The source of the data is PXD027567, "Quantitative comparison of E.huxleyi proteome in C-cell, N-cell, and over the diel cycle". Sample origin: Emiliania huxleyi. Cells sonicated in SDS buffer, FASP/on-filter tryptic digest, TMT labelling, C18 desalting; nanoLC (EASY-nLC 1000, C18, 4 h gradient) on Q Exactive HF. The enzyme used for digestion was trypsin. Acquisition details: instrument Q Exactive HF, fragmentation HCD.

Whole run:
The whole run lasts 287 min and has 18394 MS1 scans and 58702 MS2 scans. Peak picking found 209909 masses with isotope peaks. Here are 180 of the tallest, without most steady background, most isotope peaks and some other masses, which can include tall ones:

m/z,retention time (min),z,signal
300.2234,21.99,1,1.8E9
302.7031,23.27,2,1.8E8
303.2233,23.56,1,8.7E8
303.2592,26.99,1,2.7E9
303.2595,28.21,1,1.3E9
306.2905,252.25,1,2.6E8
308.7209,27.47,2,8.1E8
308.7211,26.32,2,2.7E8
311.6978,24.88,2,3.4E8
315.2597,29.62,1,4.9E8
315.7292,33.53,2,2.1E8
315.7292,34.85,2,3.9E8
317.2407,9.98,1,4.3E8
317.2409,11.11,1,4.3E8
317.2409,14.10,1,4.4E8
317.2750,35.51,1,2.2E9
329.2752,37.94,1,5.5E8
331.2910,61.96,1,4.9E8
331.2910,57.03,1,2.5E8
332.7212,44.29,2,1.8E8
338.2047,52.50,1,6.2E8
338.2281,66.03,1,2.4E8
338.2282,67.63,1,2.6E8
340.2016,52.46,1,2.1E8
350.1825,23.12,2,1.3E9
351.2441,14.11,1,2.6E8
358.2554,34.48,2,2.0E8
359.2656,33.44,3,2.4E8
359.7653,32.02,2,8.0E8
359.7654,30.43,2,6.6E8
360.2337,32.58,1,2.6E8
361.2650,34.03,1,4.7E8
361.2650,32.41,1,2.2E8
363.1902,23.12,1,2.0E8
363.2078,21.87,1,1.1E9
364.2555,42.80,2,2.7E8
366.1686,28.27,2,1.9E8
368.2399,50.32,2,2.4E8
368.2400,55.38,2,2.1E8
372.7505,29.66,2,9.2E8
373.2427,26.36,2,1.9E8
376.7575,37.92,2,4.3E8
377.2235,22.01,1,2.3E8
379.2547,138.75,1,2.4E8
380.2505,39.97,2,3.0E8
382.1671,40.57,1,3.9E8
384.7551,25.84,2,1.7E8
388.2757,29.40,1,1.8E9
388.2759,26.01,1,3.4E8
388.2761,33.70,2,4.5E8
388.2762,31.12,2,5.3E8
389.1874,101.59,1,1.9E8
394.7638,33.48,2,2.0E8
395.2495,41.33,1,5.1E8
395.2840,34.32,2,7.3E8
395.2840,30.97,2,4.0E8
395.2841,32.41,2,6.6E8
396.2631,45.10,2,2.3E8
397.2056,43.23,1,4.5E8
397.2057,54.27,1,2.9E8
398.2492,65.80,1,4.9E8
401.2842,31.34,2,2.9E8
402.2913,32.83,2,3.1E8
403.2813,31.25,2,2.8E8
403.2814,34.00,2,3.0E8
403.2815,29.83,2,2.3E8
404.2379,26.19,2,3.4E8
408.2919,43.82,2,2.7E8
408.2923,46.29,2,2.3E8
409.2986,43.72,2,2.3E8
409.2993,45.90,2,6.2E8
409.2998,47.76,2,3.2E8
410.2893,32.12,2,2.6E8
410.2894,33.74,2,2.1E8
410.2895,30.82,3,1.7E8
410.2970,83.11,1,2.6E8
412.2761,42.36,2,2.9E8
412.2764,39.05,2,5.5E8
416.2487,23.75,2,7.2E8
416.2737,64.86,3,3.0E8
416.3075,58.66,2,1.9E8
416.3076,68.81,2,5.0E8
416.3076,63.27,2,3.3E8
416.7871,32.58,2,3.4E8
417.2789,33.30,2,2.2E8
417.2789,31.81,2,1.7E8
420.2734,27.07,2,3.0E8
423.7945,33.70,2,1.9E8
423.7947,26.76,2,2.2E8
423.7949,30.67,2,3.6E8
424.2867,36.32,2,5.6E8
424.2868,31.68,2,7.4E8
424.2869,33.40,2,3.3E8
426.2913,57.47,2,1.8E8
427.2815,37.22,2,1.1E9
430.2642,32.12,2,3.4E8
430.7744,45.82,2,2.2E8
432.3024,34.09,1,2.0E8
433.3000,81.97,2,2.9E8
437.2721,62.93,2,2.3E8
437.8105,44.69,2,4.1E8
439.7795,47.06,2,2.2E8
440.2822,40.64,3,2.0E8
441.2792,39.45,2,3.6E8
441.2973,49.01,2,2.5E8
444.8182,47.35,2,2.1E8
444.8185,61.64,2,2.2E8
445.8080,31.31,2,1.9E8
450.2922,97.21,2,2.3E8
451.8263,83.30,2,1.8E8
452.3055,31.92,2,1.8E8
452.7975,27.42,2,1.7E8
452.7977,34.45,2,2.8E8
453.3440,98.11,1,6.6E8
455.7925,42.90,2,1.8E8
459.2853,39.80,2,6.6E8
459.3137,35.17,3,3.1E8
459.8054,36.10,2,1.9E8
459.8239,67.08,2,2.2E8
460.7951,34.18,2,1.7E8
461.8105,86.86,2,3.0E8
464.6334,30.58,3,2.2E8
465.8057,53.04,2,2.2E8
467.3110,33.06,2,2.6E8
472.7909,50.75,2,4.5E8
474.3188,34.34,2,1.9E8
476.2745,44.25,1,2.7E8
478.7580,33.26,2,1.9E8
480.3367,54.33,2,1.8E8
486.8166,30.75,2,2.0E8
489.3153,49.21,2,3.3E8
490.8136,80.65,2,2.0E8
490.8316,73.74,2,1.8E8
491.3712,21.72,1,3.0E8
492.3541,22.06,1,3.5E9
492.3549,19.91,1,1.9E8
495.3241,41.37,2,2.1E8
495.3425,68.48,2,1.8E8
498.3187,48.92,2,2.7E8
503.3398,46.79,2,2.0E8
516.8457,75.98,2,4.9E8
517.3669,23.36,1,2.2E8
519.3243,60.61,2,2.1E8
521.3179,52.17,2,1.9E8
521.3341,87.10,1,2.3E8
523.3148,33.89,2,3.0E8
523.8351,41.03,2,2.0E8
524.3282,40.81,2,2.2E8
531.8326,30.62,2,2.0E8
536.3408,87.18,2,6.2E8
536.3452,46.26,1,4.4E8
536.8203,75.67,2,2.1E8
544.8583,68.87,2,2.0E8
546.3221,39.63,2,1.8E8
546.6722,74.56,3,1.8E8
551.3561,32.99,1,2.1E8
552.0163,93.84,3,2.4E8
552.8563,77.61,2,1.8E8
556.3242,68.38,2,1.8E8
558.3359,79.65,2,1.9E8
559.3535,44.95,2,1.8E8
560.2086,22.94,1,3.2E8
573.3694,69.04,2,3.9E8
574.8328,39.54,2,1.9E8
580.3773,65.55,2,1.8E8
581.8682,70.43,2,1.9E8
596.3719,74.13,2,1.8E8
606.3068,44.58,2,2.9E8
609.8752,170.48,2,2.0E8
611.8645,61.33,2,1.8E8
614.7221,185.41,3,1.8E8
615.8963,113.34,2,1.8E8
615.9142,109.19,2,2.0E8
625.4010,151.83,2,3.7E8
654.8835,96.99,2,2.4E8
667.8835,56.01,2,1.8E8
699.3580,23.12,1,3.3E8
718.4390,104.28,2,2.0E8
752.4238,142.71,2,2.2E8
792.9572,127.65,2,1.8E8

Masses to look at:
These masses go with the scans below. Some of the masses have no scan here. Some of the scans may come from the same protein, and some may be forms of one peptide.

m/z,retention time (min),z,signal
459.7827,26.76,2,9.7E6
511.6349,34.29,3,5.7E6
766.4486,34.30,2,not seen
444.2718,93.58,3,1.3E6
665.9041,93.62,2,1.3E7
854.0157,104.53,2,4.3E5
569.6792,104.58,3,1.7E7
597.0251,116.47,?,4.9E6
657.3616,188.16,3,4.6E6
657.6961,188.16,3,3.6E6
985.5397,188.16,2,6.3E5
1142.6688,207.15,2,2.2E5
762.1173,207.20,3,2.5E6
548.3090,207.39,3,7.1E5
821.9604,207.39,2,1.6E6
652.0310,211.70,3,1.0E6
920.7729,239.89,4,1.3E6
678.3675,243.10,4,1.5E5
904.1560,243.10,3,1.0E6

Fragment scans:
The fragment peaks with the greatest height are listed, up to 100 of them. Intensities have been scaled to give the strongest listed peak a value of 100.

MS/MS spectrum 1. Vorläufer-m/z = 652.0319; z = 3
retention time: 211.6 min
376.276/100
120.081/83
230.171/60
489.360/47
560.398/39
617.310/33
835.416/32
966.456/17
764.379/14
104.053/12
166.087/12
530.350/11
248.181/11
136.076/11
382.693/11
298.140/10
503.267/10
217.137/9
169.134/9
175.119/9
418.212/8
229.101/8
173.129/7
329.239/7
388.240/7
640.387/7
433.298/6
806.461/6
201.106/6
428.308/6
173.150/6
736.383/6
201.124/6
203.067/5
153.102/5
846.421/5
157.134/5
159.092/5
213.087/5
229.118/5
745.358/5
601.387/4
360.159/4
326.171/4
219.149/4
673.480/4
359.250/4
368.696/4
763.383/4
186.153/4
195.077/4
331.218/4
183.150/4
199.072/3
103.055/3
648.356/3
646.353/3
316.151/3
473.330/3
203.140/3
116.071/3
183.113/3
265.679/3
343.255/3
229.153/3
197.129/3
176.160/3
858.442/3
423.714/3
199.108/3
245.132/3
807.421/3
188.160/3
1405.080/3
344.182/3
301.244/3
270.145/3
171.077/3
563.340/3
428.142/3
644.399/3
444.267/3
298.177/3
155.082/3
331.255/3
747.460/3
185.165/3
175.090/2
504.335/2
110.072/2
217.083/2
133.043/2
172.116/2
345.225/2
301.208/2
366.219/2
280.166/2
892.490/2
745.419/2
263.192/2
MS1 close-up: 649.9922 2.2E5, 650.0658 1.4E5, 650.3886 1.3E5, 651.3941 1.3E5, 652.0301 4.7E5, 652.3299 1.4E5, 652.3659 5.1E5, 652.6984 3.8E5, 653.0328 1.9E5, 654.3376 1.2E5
Candidate: (+229.16)-TGDNFAMLDSLALK(+229.16)
Chance of being right: 99%
Protein: Electron transfer flavoprotein subunit alpha (EMIHUDRAFT_441629, R1DED1)
Fragment ions:
376.276 y(1)
120.081 immonium F
230.171 cleaved tag
489.360 y(2)
560.398 y(3)
617.310 b(4)
835.416 b(6)
966.456 b(7)
764.379 b(5)
104.053 immonium M
298.140 internal LDS-H2O
503.267 b(3)
217.137 internal ML-CO
173.129 internal SL-CO
388.240 b(2)
736.383 a(5)
201.124 internal SL
203.067 internal DS
229.118 internal LD
360.159 internal MLD
673.480 y(4)
359.250 y(1)-NH3
331.218 b(1)
646.353 precursor-NH3+++
316.151 internal LDS
183.113 internal SL-H2O
245.132 internal ML
807.421 a(6)

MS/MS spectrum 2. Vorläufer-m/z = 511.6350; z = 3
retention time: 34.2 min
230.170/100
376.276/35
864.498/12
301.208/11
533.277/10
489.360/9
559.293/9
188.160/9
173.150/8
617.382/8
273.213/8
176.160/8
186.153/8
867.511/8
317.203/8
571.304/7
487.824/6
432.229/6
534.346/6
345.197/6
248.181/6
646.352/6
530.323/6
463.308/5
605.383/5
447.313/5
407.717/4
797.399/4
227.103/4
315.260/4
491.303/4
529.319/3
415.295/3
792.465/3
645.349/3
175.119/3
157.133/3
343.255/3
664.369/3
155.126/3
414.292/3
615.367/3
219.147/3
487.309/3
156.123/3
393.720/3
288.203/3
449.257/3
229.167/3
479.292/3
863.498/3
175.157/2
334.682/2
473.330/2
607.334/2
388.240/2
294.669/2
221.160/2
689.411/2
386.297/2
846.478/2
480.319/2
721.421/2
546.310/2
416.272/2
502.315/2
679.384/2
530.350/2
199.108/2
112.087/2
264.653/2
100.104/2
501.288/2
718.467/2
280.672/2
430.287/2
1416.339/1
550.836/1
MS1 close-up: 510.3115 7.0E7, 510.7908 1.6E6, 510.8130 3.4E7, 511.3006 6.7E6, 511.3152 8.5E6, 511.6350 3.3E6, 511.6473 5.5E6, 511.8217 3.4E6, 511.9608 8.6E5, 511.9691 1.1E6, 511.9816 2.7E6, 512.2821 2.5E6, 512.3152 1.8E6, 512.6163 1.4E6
Candidate: (+229.16)-SDRPELASAK(+229.16) selected as M+1
Chance of being right: 99%
Protein: Electron transfer flavoprotein subunit alpha (EMIHUDRAFT_441629, R1DED1)
Fragment ions:
230.170 cleaved tag
376.276 y(1)
317.203 b(1)
571.304 b(3)-NH3
432.229 b(2)
534.346 y(3)
605.383 y(4)
447.313 y(2)
407.717 b(5)++
797.399 b(5)-NH3
334.682 b(4)-NH3++
294.669 b(3)++
112.087 immonium R-NH3
718.467 y(5)
430.287 y(2)-NH3
550.836 y(8)++

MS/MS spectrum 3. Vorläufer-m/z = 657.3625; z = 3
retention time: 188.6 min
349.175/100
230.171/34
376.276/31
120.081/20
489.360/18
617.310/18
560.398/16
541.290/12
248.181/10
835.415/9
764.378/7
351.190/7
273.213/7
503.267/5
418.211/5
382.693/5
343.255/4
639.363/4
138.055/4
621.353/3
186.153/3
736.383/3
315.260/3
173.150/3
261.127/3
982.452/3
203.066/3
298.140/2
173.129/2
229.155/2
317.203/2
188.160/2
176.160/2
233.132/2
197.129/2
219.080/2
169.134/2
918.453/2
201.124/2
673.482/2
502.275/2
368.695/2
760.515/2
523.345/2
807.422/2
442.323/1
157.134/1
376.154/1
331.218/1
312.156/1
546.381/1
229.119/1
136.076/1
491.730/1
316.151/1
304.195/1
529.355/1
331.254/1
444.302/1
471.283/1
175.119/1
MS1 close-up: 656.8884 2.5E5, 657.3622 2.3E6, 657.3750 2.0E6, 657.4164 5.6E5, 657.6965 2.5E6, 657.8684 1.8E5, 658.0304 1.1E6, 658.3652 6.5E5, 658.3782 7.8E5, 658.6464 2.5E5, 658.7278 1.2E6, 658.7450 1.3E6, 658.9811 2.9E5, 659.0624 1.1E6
Compared with scan 1, the neutral mass is about 15.99 Da heavier. Recurring here: that scan's b(3), b(4), b(5), b(6), y(1), y(2), y(3) and y(4). Moved by the same mass: that scan's b(7) to 982.452.
Candidate: (+229.16)-TGDNFAM(+15.99)LDSLALK(+229.16)
Chance of being right: 99%
Protein: Electron transfer flavoprotein subunit alpha (EMIHUDRAFT_441629, R1DED1)
Fragment ions:
230.171 cleaved tag
376.276 y(1)
120.081 immonium F
489.360 y(2)
617.310 b(4)
560.398 y(3)
835.415 b(6)
764.378 b(5)
503.267 b(3)
736.383 a(5)
982.452 b(7)
298.140 internal LDS-H2O
918.453 b(7)-CH4SO
673.482 y(4)
760.515 y(5)
807.422 a(6)
376.154 internal M(+15.99)LD
331.218 b(1)
316.151 internal LDS

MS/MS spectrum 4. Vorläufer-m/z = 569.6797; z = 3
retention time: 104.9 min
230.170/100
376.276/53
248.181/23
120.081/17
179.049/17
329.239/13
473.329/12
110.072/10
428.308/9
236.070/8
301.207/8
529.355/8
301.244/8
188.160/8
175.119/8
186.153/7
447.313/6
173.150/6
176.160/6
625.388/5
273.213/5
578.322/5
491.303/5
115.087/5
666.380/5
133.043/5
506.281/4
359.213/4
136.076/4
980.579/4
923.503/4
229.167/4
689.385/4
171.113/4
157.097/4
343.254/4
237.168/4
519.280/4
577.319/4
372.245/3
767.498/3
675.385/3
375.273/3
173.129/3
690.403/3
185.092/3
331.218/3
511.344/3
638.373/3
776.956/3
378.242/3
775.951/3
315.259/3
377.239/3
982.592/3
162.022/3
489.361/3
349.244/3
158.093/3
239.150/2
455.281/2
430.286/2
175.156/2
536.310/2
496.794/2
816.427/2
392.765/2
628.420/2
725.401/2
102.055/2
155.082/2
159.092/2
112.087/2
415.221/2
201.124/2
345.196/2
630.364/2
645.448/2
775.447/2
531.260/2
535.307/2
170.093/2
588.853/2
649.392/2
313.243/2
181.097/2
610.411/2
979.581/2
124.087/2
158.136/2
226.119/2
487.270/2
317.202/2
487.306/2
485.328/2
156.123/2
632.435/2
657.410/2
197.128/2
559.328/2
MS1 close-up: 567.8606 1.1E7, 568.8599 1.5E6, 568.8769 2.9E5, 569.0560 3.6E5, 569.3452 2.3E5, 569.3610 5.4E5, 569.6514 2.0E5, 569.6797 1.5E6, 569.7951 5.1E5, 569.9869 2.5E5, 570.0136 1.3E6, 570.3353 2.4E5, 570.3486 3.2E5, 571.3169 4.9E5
Candidate: (+229.16)-VVTVRPTSFDK(+229.16)
Chance of being right: 99%
Protein: Electron transfer flavoprotein subunit alpha (EMIHUDRAFT_441629, R1DED1)
Fragment ions:
230.170 cleaved tag
376.276 y(1)
120.081 immonium F
329.239 b(1)
428.308 b(2)
529.355 b(3)
301.244 a(1)
491.303 y(2)
666.380 b(10)++
923.503 y(6)
767.498 b(5)-NH3
511.344 b(3)-H2O
638.373 y(3)
392.765 b(5)++
628.420 b(4)
725.401 y(4)
112.087 immonium R-NH3
610.411 b(4)-H2O

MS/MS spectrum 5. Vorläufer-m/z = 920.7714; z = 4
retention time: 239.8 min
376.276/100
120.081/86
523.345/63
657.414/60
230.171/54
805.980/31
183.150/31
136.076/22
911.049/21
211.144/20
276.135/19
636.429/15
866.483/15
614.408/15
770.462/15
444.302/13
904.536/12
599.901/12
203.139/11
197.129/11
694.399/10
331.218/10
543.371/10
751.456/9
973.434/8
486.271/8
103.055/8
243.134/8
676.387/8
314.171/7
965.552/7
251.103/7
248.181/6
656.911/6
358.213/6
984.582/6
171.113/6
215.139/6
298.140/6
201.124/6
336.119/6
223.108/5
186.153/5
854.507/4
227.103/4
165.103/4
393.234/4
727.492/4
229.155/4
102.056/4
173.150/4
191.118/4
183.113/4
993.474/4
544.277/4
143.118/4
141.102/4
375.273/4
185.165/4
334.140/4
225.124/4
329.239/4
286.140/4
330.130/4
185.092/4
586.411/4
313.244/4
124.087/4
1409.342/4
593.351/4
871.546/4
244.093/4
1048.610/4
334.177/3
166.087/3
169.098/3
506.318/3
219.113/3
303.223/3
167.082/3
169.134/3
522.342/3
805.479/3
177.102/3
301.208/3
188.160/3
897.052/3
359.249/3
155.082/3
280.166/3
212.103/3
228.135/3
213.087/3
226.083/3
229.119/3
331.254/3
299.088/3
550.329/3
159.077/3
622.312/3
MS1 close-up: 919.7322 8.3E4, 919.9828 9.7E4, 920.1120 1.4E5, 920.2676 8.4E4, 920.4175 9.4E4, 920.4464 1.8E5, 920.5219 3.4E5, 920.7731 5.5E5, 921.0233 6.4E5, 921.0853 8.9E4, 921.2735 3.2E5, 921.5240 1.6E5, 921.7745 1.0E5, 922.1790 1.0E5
Candidate: (+229.16)-TIVAINK(+229.16)DPEAPIFQVADYGLVDDLFK(+229.16) selected as M+1
Chance of being right: 98%
Protein: Electron transfer flavoprotein subunit alpha (EMIHUDRAFT_441629, R1DED1)
Fragment ions:
376.276 y(1)
120.081 immonium F
523.345 y(2)
657.414 b(8)++
230.171 cleaved tag
805.980 b(11)++
183.150 internal PI-CO
136.076 immonium Y
911.049 b(13)++
211.144 internal PI
276.135 internal FQ
636.429 y(3)
866.483 y(5)
614.408 b(4)
770.462 b(10)++
444.302 b(2)
599.901 b(7)++
331.218 b(1)
543.371 b(3)
751.456 y(4)
486.271 internal PIFQ
965.552 y(6)
358.213 internal PIF
984.582 b(14)++
171.113 internal VA
298.140 internal PEA
201.124 internal DL-CO
336.119 internal DYG
854.507 b(12)++
227.103 internal PE
727.492 b(5)
102.056 immonium E
143.118 internal VA-CO
141.102 internal AP-CO
286.140 internal VAD
330.130 internal VDD
185.092 internal DP-CO
586.411 a(4)
1048.610 b(15)++
334.177 internal YGL
169.098 internal AP
506.318 y(2)-NH3
303.223 a(1)
359.249 y(1)-NH3
228.135 internal IN
213.087 internal DP
229.119 internal DL

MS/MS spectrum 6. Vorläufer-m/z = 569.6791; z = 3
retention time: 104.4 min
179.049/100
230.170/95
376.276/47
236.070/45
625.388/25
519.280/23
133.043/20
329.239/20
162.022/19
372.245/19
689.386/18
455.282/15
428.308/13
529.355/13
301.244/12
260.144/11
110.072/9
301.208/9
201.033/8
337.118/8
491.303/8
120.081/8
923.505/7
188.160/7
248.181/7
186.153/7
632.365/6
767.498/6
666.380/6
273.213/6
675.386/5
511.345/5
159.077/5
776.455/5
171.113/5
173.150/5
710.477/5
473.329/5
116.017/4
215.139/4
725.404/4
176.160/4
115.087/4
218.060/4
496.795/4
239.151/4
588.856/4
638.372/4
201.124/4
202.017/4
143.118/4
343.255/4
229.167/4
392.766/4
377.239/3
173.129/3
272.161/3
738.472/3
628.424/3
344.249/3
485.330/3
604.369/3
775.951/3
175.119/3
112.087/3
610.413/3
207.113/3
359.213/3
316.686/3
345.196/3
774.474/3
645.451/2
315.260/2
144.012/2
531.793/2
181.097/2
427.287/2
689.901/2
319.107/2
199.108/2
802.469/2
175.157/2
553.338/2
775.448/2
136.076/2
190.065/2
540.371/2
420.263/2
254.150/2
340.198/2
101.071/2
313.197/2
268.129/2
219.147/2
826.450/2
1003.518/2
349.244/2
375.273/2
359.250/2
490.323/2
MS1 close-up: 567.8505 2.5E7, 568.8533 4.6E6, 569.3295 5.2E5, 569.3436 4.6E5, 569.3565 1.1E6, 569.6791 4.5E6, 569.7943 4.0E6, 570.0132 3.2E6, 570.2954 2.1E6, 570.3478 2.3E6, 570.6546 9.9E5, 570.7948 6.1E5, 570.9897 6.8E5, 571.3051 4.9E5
The same precursor as scan 4. Shared peaks include that scan's b(4), b(5)++, b(10)++, y(1), y(2), y(3), y(4) and y(6).
Candidate: (+229.16)-VVTVRPTSFDK(+229.16)
Chance of being right: 99%
Protein: Electron transfer flavoprotein subunit alpha (EMIHUDRAFT_441629, R1DED1)
Fragment ions:
230.170 cleaved tag
376.276 y(1)
329.239 b(1)
428.308 b(2)
529.355 b(3)
301.244 a(1)
491.303 y(2)
120.081 immonium F
923.505 y(6)
767.498 b(5)-NH3
666.380 b(10)++
511.345 b(3)-H2O
725.404 y(4)
638.372 y(3)
392.766 b(5)++
628.424 b(4)
112.087 immonium R-NH3
610.413 b(4)-H2O
531.793 y(7)-NH3++
689.901 y(10)++
826.450 y(5)
359.250 y(1)-NH3

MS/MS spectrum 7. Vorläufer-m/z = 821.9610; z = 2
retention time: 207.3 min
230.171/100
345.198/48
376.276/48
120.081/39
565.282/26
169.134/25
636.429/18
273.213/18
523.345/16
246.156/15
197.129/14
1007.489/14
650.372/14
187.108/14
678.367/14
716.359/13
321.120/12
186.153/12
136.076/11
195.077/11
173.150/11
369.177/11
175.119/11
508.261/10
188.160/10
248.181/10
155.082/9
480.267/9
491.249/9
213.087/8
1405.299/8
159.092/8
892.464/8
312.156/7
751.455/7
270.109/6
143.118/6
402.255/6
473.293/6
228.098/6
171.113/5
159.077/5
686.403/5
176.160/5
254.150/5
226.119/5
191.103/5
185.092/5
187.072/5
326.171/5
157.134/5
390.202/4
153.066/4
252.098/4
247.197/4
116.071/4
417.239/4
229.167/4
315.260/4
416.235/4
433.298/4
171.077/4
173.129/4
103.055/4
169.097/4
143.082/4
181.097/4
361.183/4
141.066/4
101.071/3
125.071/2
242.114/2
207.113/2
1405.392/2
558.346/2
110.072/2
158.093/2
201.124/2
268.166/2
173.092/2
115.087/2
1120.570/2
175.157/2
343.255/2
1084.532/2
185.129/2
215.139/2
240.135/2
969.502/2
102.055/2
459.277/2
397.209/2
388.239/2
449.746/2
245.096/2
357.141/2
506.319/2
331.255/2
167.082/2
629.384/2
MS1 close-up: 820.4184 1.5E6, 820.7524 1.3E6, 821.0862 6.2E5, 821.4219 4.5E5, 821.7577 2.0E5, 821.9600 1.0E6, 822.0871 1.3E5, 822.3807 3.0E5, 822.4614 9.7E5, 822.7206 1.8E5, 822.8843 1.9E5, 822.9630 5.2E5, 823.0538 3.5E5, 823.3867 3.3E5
Candidate: (+229.16)-DYGLVDDLFK(+229.16)
Chance of being right: 99%
Protein: Electron transfer flavoprotein subunit alpha (EMIHUDRAFT_441629, R1DED1)
Fragment ions:
230.171 cleaved tag
345.198 b(1)
376.276 y(1)
120.081 immonium F
565.282 b(3)
636.429 y(3)
523.345 y(2)
1007.489 b(7)
650.372 a(4)
678.367 b(4)
136.076 immonium Y
508.261 b(2)
480.267 a(2)
892.464 b(6)
751.455 y(4)
1120.570 b(8)
506.319 y(2)-NH3

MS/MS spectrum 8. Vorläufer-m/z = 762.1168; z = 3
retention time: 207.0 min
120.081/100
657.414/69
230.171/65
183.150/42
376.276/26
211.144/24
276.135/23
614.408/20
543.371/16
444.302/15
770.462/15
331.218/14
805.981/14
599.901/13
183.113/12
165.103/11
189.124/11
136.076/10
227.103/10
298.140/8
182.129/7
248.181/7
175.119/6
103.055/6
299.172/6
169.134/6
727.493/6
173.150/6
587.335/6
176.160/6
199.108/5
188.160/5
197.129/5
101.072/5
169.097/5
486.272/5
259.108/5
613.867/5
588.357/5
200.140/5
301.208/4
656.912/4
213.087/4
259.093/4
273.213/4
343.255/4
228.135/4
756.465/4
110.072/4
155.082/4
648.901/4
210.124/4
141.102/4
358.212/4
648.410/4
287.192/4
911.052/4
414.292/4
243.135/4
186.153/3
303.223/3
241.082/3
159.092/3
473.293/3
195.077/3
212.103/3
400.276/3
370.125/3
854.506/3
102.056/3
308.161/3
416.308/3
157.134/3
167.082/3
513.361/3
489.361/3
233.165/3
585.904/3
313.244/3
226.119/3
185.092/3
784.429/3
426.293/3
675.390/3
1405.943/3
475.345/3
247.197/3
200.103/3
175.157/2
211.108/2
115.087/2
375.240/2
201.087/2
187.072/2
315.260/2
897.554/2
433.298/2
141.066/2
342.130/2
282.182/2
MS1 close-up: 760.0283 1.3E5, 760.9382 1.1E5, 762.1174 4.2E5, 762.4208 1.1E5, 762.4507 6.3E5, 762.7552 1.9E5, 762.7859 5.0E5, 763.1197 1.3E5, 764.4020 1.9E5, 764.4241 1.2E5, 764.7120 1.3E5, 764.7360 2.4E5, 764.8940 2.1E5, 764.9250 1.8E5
Candidate: (+229.16)-TIVAINK(+229.16)DPEAPIFQVA
Chance of being right: 99%
Protein: Electron transfer flavoprotein subunit alpha (EMIHUDRAFT_441629, R1DED1)
Fragment ions:
120.081 immonium F
657.414 b(8)++
230.171 cleaved tag
614.408 b(4)
543.371 b(3)
444.302 b(2)
770.462 b(10)++
331.218 b(1)
805.981 b(11)++
599.901 b(7)++
189.124 y(2)
298.140 internal PEA
299.172 y(3)-H2O
727.493 b(5)
587.335 internal NK(+229.16)D
101.072 immonium Q
486.272 internal PIFQ
648.901 b(8)-NH3++
358.212 internal PIF
648.410 b(8)-H2O++
911.052 b(13)++
303.223 a(1)
854.506 b(12)++
102.056 immonium E
416.308 a(2)
426.293 b(2)-H2O
342.130 internal DPE
282.182 internal API

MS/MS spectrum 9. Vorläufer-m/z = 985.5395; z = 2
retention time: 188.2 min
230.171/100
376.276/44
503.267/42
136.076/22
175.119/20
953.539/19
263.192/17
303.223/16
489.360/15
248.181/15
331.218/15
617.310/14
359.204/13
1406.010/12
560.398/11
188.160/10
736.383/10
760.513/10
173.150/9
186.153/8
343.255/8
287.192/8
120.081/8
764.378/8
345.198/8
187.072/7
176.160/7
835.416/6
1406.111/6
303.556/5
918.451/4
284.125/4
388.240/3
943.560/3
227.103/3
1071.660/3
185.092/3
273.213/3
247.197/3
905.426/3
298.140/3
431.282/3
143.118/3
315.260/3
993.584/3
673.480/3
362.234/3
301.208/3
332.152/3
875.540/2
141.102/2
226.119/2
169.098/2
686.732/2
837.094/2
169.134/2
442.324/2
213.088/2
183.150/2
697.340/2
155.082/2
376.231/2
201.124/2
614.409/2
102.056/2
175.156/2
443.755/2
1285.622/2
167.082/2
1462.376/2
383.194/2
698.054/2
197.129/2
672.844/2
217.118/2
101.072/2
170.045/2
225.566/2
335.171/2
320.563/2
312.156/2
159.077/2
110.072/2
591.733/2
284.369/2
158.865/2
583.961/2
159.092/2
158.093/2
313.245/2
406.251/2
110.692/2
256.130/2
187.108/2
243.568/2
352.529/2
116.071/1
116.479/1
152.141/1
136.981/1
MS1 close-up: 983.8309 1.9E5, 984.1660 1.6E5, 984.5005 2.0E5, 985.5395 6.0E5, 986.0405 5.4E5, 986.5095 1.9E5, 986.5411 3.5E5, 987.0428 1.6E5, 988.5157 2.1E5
The same neutral mass as scan 3, in a different charge state and at about the same time. Recurring here: that scan's b(4), b(5), b(6), y(1), y(2), y(3), y(4) and y(5).
Candidate: (+229.16)-TGDNFAM(+15.99)LDSLALK(+229.16)
Chance of being right: 99%
Protein: Electron transfer flavoprotein subunit alpha (EMIHUDRAFT_441629, R1DED1)
Fragment ions:
230.171 cleaved tag
376.276 y(1)
503.267 b(3)
953.539 precursor-CH4SO++
303.223 a(1)
489.360 y(2)
331.218 b(1)
617.310 b(4)
560.398 y(3)
736.383 a(5)
760.513 y(5)
120.081 immonium F
764.378 b(5)
835.416 b(6)
918.451 b(7)-CH4SO
388.240 b(2)
1071.660 y(8)-CH4SO
673.480 y(4)
875.540 y(6)

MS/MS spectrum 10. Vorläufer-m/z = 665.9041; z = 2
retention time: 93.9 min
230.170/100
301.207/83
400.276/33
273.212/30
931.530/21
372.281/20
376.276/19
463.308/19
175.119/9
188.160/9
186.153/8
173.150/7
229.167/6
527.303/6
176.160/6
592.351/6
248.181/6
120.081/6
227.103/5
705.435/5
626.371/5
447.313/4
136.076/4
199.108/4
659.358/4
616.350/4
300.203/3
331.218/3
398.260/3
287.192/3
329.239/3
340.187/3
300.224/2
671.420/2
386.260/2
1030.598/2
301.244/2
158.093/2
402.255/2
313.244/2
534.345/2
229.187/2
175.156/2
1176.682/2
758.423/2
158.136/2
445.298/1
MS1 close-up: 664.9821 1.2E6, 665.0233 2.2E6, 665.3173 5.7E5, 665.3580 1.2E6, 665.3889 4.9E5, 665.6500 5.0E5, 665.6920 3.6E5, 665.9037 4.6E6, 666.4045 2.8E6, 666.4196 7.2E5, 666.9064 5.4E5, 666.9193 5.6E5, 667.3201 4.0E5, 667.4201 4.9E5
Candidate: (+229.16)-AVPELESK(+229.16)
Chance of being right: 99%
Protein: Electron transfer flavoprotein subunit alpha (EMIHUDRAFT_441629, R1DED1)
Fragment ions:
230.170 cleaved tag
301.207 b(1)
400.276 b(2)
273.212 a(1)
931.530 y(6)
372.281 a(2)
376.276 y(1)
463.308 y(2)
592.351 y(3)
227.103 internal PE
705.435 y(4)
626.371 b(4)
199.108 internal PE-CO
340.187 internal PEL
1030.598 y(7)
445.298 y(2)-H2O

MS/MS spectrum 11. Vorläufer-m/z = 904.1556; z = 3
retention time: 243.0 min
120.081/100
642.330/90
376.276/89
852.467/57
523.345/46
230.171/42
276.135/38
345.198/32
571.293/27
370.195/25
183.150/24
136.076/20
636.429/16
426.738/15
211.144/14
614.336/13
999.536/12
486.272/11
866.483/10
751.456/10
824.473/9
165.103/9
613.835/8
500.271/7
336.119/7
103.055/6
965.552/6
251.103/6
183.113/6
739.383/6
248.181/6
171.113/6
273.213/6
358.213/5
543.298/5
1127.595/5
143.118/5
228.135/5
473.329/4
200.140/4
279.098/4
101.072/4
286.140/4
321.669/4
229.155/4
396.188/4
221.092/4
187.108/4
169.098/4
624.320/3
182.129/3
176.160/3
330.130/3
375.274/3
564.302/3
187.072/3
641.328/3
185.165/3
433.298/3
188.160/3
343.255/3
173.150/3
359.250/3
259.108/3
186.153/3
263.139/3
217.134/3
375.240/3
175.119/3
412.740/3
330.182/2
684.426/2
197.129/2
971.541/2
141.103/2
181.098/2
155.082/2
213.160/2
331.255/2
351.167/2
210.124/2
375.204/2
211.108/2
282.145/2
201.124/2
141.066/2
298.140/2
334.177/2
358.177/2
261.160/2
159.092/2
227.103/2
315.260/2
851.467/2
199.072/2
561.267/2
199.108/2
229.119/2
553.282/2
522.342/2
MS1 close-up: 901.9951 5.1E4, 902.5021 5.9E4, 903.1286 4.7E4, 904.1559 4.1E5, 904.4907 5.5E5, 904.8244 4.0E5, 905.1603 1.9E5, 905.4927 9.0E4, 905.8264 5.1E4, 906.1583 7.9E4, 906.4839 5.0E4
Against scan 7, the neutral mass is about 1067.54 Da heavier. The peaks in common include that scan's b(1), y(1), y(2), y(3) and y(4).
Candidate: (+229.16)-DPEAPIFQVADYGLVDDLFK(+229.16)
Chance of being right: 99%
Protein: Electron transfer flavoprotein subunit alpha (EMIHUDRAFT_441629, R1DED1)
Fragment ions:
120.081 immonium F
642.330 b(4)
376.276 y(1)
852.467 b(6)
523.345 y(2)
230.171 cleaved tag
276.135 internal FQ
345.198 b(1)
571.293 b(3)
183.150 internal PI-CO
136.076 immonium Y
636.429 y(3)
211.144 internal PI
614.336 a(4)
999.536 b(7)
486.272 internal PIFQ
866.483 y(5)
751.456 y(4)
824.473 a(6)
336.119 internal DYG
965.552 y(6)
251.103 internal DY-CO
739.383 b(5)
171.113 internal VA
358.213 internal PIF
543.298 a(3)
1127.595 b(8)
143.118 internal VA-CO
228.135 internal QV
200.140 internal QV-CO
279.098 internal DY
101.072 immonium Q
286.140 internal VAD
221.092 internal YG
169.098 internal AP
624.320 b(4)-H2O
330.130 internal VDD
187.072 internal AD
185.165 internal LV-CO
359.250 y(1)-NH3
971.541 a(7)
141.103 internal AP-CO
213.160 internal LV
375.204 internal FQV
201.124 internal DL-CO
298.140 internal PEA
334.177 internal YGL
261.160 internal IF
227.103 internal PE
199.108 internal PE-CO
229.119 internal DL
553.282 b(3)-H2O

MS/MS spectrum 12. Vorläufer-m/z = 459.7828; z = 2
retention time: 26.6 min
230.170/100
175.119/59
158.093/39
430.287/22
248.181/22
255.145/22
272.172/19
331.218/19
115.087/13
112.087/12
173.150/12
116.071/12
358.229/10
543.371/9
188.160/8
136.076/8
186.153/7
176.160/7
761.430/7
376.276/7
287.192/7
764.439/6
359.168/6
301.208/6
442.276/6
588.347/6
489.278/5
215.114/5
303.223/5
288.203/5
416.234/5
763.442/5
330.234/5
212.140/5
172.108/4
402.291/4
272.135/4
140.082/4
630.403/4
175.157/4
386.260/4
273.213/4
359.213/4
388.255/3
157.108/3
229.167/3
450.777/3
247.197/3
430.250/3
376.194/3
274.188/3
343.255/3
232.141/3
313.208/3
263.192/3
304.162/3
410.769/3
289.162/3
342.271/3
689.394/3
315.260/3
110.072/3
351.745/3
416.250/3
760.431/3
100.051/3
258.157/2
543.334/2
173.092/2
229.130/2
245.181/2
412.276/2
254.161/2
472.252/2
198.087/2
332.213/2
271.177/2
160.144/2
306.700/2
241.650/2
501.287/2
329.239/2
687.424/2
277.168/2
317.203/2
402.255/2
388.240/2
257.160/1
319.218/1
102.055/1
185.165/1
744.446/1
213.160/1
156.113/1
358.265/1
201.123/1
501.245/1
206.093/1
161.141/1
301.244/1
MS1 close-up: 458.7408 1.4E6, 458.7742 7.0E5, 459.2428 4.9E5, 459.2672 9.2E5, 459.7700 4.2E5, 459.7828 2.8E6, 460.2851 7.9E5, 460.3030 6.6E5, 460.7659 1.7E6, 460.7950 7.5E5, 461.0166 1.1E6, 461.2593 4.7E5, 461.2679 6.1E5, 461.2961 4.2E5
Candidate: (+229.16)-TVISGGR
Chance of being right: 85%
Protein: Electron transfer flavoprotein subunit alpha (EMIHUDRAFT_441629, R1DED1)
Fragment ions:
230.170 cleaved tag
175.119 y(1)
158.093 y(1)-NH3
430.287 b(2)
331.218 b(1)
112.087 immonium R-NH3
543.371 b(3)
359.168 y(4)-NH3
588.347 y(6)
489.278 y(5)
215.114 y(2)-NH3
303.223 a(1)
402.291 a(2)
272.135 y(3)-NH3
630.403 b(4)
157.108 y(1)-H2O
450.777 precursor-H2O++
376.194 y(4)
232.141 y(2)
289.162 y(3)
412.276 b(2)-H2O
472.252 y(5)-NH3
687.424 b(5)
744.446 b(6)

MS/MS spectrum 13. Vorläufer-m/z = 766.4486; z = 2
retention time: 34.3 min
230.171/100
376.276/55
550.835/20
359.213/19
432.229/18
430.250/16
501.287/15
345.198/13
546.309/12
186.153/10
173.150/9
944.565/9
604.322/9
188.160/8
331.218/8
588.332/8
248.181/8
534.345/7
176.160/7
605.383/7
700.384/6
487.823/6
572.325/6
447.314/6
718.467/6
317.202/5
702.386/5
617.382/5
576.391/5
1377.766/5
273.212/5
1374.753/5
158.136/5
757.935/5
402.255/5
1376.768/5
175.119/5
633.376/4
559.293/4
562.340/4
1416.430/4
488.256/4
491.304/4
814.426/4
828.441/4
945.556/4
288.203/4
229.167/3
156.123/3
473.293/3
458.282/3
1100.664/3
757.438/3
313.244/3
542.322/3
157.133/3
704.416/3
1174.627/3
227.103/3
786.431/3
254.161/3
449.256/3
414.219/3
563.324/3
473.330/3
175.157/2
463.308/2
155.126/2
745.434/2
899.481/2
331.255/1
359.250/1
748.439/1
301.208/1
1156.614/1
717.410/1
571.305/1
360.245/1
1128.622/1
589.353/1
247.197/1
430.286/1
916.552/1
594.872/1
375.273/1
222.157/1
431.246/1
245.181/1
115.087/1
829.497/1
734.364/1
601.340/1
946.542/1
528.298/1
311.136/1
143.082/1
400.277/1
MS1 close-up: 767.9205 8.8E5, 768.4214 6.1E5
Candidate: (+229.16)-SDRPELASAK(+229.16)
Chance of being right: 99%
Protein: Electron transfer flavoprotein subunit alpha (EMIHUDRAFT_441629, R1DED1)
Fragment ions:
230.171 cleaved tag
376.276 y(1)
550.835 y(8)++
432.229 b(2)
944.565 y(7)
588.332 b(3)
534.345 y(3)
605.383 y(4)
447.314 y(2)
718.467 y(5)
317.202 b(1)
757.935 precursor-NH3++
814.426 b(5)
1100.664 y(8)
757.438 precursor-H2O++
542.322 y(8)-NH3++
786.431 a(5)
414.219 b(2)-H2O
359.250 y(1)-NH3
1156.614 b(9)
571.305 b(3)-NH3
1128.622 a(9)
430.286 y(2)-NH3
829.497 y(6)-H2O
Apparently also in the isolation window: (+229.16)-EAAAQQAAADK(+229.16) (2+), giving b(2) 430.250, y(2) 491.304, b(3) 501.287, y(3) 562.340, b(4) 572.325, y(4) 633.376, b(5) 700.384, y(5) 704.416, b(6) 828.441, b(7) 899.481

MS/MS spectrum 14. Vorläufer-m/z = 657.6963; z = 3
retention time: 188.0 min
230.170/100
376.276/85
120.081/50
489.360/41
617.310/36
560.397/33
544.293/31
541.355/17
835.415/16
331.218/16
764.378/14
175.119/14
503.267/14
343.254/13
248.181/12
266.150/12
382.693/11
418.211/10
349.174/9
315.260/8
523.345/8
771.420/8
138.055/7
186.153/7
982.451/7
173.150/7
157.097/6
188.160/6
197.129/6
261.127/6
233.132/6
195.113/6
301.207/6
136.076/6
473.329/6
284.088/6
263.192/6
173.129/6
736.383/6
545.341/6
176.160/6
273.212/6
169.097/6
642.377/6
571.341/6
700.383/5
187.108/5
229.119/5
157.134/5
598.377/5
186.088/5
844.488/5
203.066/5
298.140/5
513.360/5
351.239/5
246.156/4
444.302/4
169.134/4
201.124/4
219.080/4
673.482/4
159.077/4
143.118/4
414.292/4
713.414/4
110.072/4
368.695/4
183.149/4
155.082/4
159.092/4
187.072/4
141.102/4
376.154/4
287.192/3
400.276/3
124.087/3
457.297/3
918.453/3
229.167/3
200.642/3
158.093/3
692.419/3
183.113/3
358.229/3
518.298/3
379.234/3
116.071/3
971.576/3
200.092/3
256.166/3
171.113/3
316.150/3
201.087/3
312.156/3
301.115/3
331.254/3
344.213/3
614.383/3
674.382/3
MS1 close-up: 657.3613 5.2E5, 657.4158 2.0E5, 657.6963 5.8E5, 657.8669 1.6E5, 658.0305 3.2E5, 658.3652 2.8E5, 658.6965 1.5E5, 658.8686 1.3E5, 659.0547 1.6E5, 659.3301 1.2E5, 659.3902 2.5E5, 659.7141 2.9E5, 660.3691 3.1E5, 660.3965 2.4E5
Candidate: (+229.16)-TGDNFAM(+15.99)LDSLALK(+229.16) selected as M+1
Chance of being right: 99%
Protein: Electron transfer flavoprotein subunit alpha (EMIHUDRAFT_441629, R1DED1)
Fragment ions:
230.170 cleaved tag
376.276 y(1)
120.081 immonium F
489.360 y(2)
617.310 b(4)
560.397 y(3)
835.415 b(6)
331.218 b(1)
764.378 b(5)
503.267 b(3)
982.451 b(7)
736.383 a(5)
298.140 internal LDS-H2O
673.482 y(4)
376.154 internal M(+15.99)LD
918.453 b(7)-CH4SO
316.150 internal LDS

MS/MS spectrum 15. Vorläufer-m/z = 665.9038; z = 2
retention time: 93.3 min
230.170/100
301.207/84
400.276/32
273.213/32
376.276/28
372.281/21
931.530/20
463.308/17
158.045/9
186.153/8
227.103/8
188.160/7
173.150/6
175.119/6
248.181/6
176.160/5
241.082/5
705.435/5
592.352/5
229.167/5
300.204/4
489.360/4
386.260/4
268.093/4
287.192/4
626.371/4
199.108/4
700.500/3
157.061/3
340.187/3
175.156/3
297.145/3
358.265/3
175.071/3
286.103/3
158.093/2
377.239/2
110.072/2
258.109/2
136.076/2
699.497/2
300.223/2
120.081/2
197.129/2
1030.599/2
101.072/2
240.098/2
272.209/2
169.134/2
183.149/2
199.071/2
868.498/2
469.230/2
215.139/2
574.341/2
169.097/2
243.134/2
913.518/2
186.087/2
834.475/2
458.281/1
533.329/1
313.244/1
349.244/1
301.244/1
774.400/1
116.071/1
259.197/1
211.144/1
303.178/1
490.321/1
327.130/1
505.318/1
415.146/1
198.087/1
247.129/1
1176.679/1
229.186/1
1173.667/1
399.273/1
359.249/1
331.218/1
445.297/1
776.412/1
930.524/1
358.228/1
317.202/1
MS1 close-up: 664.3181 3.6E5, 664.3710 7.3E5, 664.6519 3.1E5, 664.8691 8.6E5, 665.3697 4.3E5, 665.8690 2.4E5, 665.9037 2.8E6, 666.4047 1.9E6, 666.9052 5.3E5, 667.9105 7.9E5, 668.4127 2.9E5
Same precursor as scan 10. Recurring here: scan 10's b(2), b(4), y(1), y(2), y(3), y(4), y(6) and y(7).
Candidate: (+229.16)-AVPELESK(+229.16)
Chance of being right: 99%
Protein: Electron transfer flavoprotein subunit alpha (EMIHUDRAFT_441629, R1DED1)
Fragment ions:
230.170 cleaved tag
301.207 b(1)
400.276 b(2)
273.213 a(1)
376.276 y(1)
372.281 a(2)
931.530 y(6)
463.308 y(2)
227.103 internal PE
705.435 y(4)
592.352 y(3)
626.371 b(4)
199.108 internal PE-CO
340.187 internal PEL
358.265 y(1)-H2O
197.129 internal VP
1030.599 y(7)
169.134 internal VP-CO
868.498 b(6)
469.230 internal PELE
215.139 internal EL-CO
574.341 y(3)-H2O
243.134 internal EL
913.518 y(6)-H2O
834.475 y(5)
359.249 y(1)-NH3
445.297 y(2)-H2O

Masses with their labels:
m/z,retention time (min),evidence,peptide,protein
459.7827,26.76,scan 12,(+229.16)-TVISGGR,Electron transfer flavoprotein subunit alpha (R1DED1)
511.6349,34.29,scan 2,(+229.16)-SDRPELASAK(+229.16) selected as M+1,Electron transfer flavoprotein subunit alpha (R1DED1)
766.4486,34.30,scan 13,(+229.16)-SDRPELASAK(+229.16),Electron transfer flavoprotein subunit alpha (R1DED1)
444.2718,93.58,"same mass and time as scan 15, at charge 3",(+229.16)-AVPELESK(+229.16),Electron transfer flavoprotein subunit alpha (R1DED1)
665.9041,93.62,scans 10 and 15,(+229.16)-AVPELESK(+229.16),Electron transfer flavoprotein subunit alpha (R1DED1)
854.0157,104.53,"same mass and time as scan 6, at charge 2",(+229.16)-VVTVRPTSFDK(+229.16),Electron transfer flavoprotein subunit alpha (R1DED1)
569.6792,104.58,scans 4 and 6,(+229.16)-VVTVRPTSFDK(+229.16),Electron transfer flavoprotein subunit alpha (R1DED1)
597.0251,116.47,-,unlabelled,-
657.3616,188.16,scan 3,(+229.16)-TGDNFAM(+15.99)LDSLALK(+229.16),Electron transfer flavoprotein subunit alpha (R1DED1)
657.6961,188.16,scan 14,(+229.16)-TGDNFAM(+15.99)LDSLALK(+229.16) selected as M+1,Electron transfer flavoprotein subunit alpha (R1DED1)
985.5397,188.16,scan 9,(+229.16)-TGDNFAM(+15.99)LDSLALK(+229.16),Electron transfer flavoprotein subunit alpha (R1DED1)
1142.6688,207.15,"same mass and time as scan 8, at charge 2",(+229.16)-TIVAINK(+229.16)DPEAPIFQVA,Electron transfer flavoprotein subunit alpha (R1DED1)
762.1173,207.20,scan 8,(+229.16)-TIVAINK(+229.16)DPEAPIFQVA,Electron transfer flavoprotein subunit alpha (R1DED1)
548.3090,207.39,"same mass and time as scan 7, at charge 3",(+229.16)-DYGLVDDLFK(+229.16),Electron transfer flavoprotein subunit alpha (R1DED1)
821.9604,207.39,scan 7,(+229.16)-DYGLVDDLFK(+229.16),Electron transfer flavoprotein subunit alpha (R1DED1)
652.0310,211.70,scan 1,(+229.16)-TGDNFAMLDSLALK(+229.16),Electron transfer flavoprotein subunit alpha (R1DED1)
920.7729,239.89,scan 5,(+229.16)-TIVAINK(+229.16)DPEAPIFQVADYGLVDDLFK(+229.16) selected as M+1,Electron transfer flavoprotein subunit alpha (R1DED1)
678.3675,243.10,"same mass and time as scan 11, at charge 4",(+229.16)-DPEAPIFQVADYGLVDDLFK(+229.16),Electron transfer flavoprotein subunit alpha (R1DED1)
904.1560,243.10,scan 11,(+229.16)-DPEAPIFQVADYGLVDDLFK(+229.16),Electron transfer flavoprotein subunit alpha (R1DED1)

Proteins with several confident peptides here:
- Scans 1, 2, 3, 4, 5, 6, 7, 8, 9, 10, 11, 12, 13, 14 and 15: 9 peptides of Electron transfer flavoprotein subunit alpha (EMIHUDRAFT_441629, R1DED1). These scans cover residues 163-173, 206-222, 226-239 and 294-328 of its 330 residues.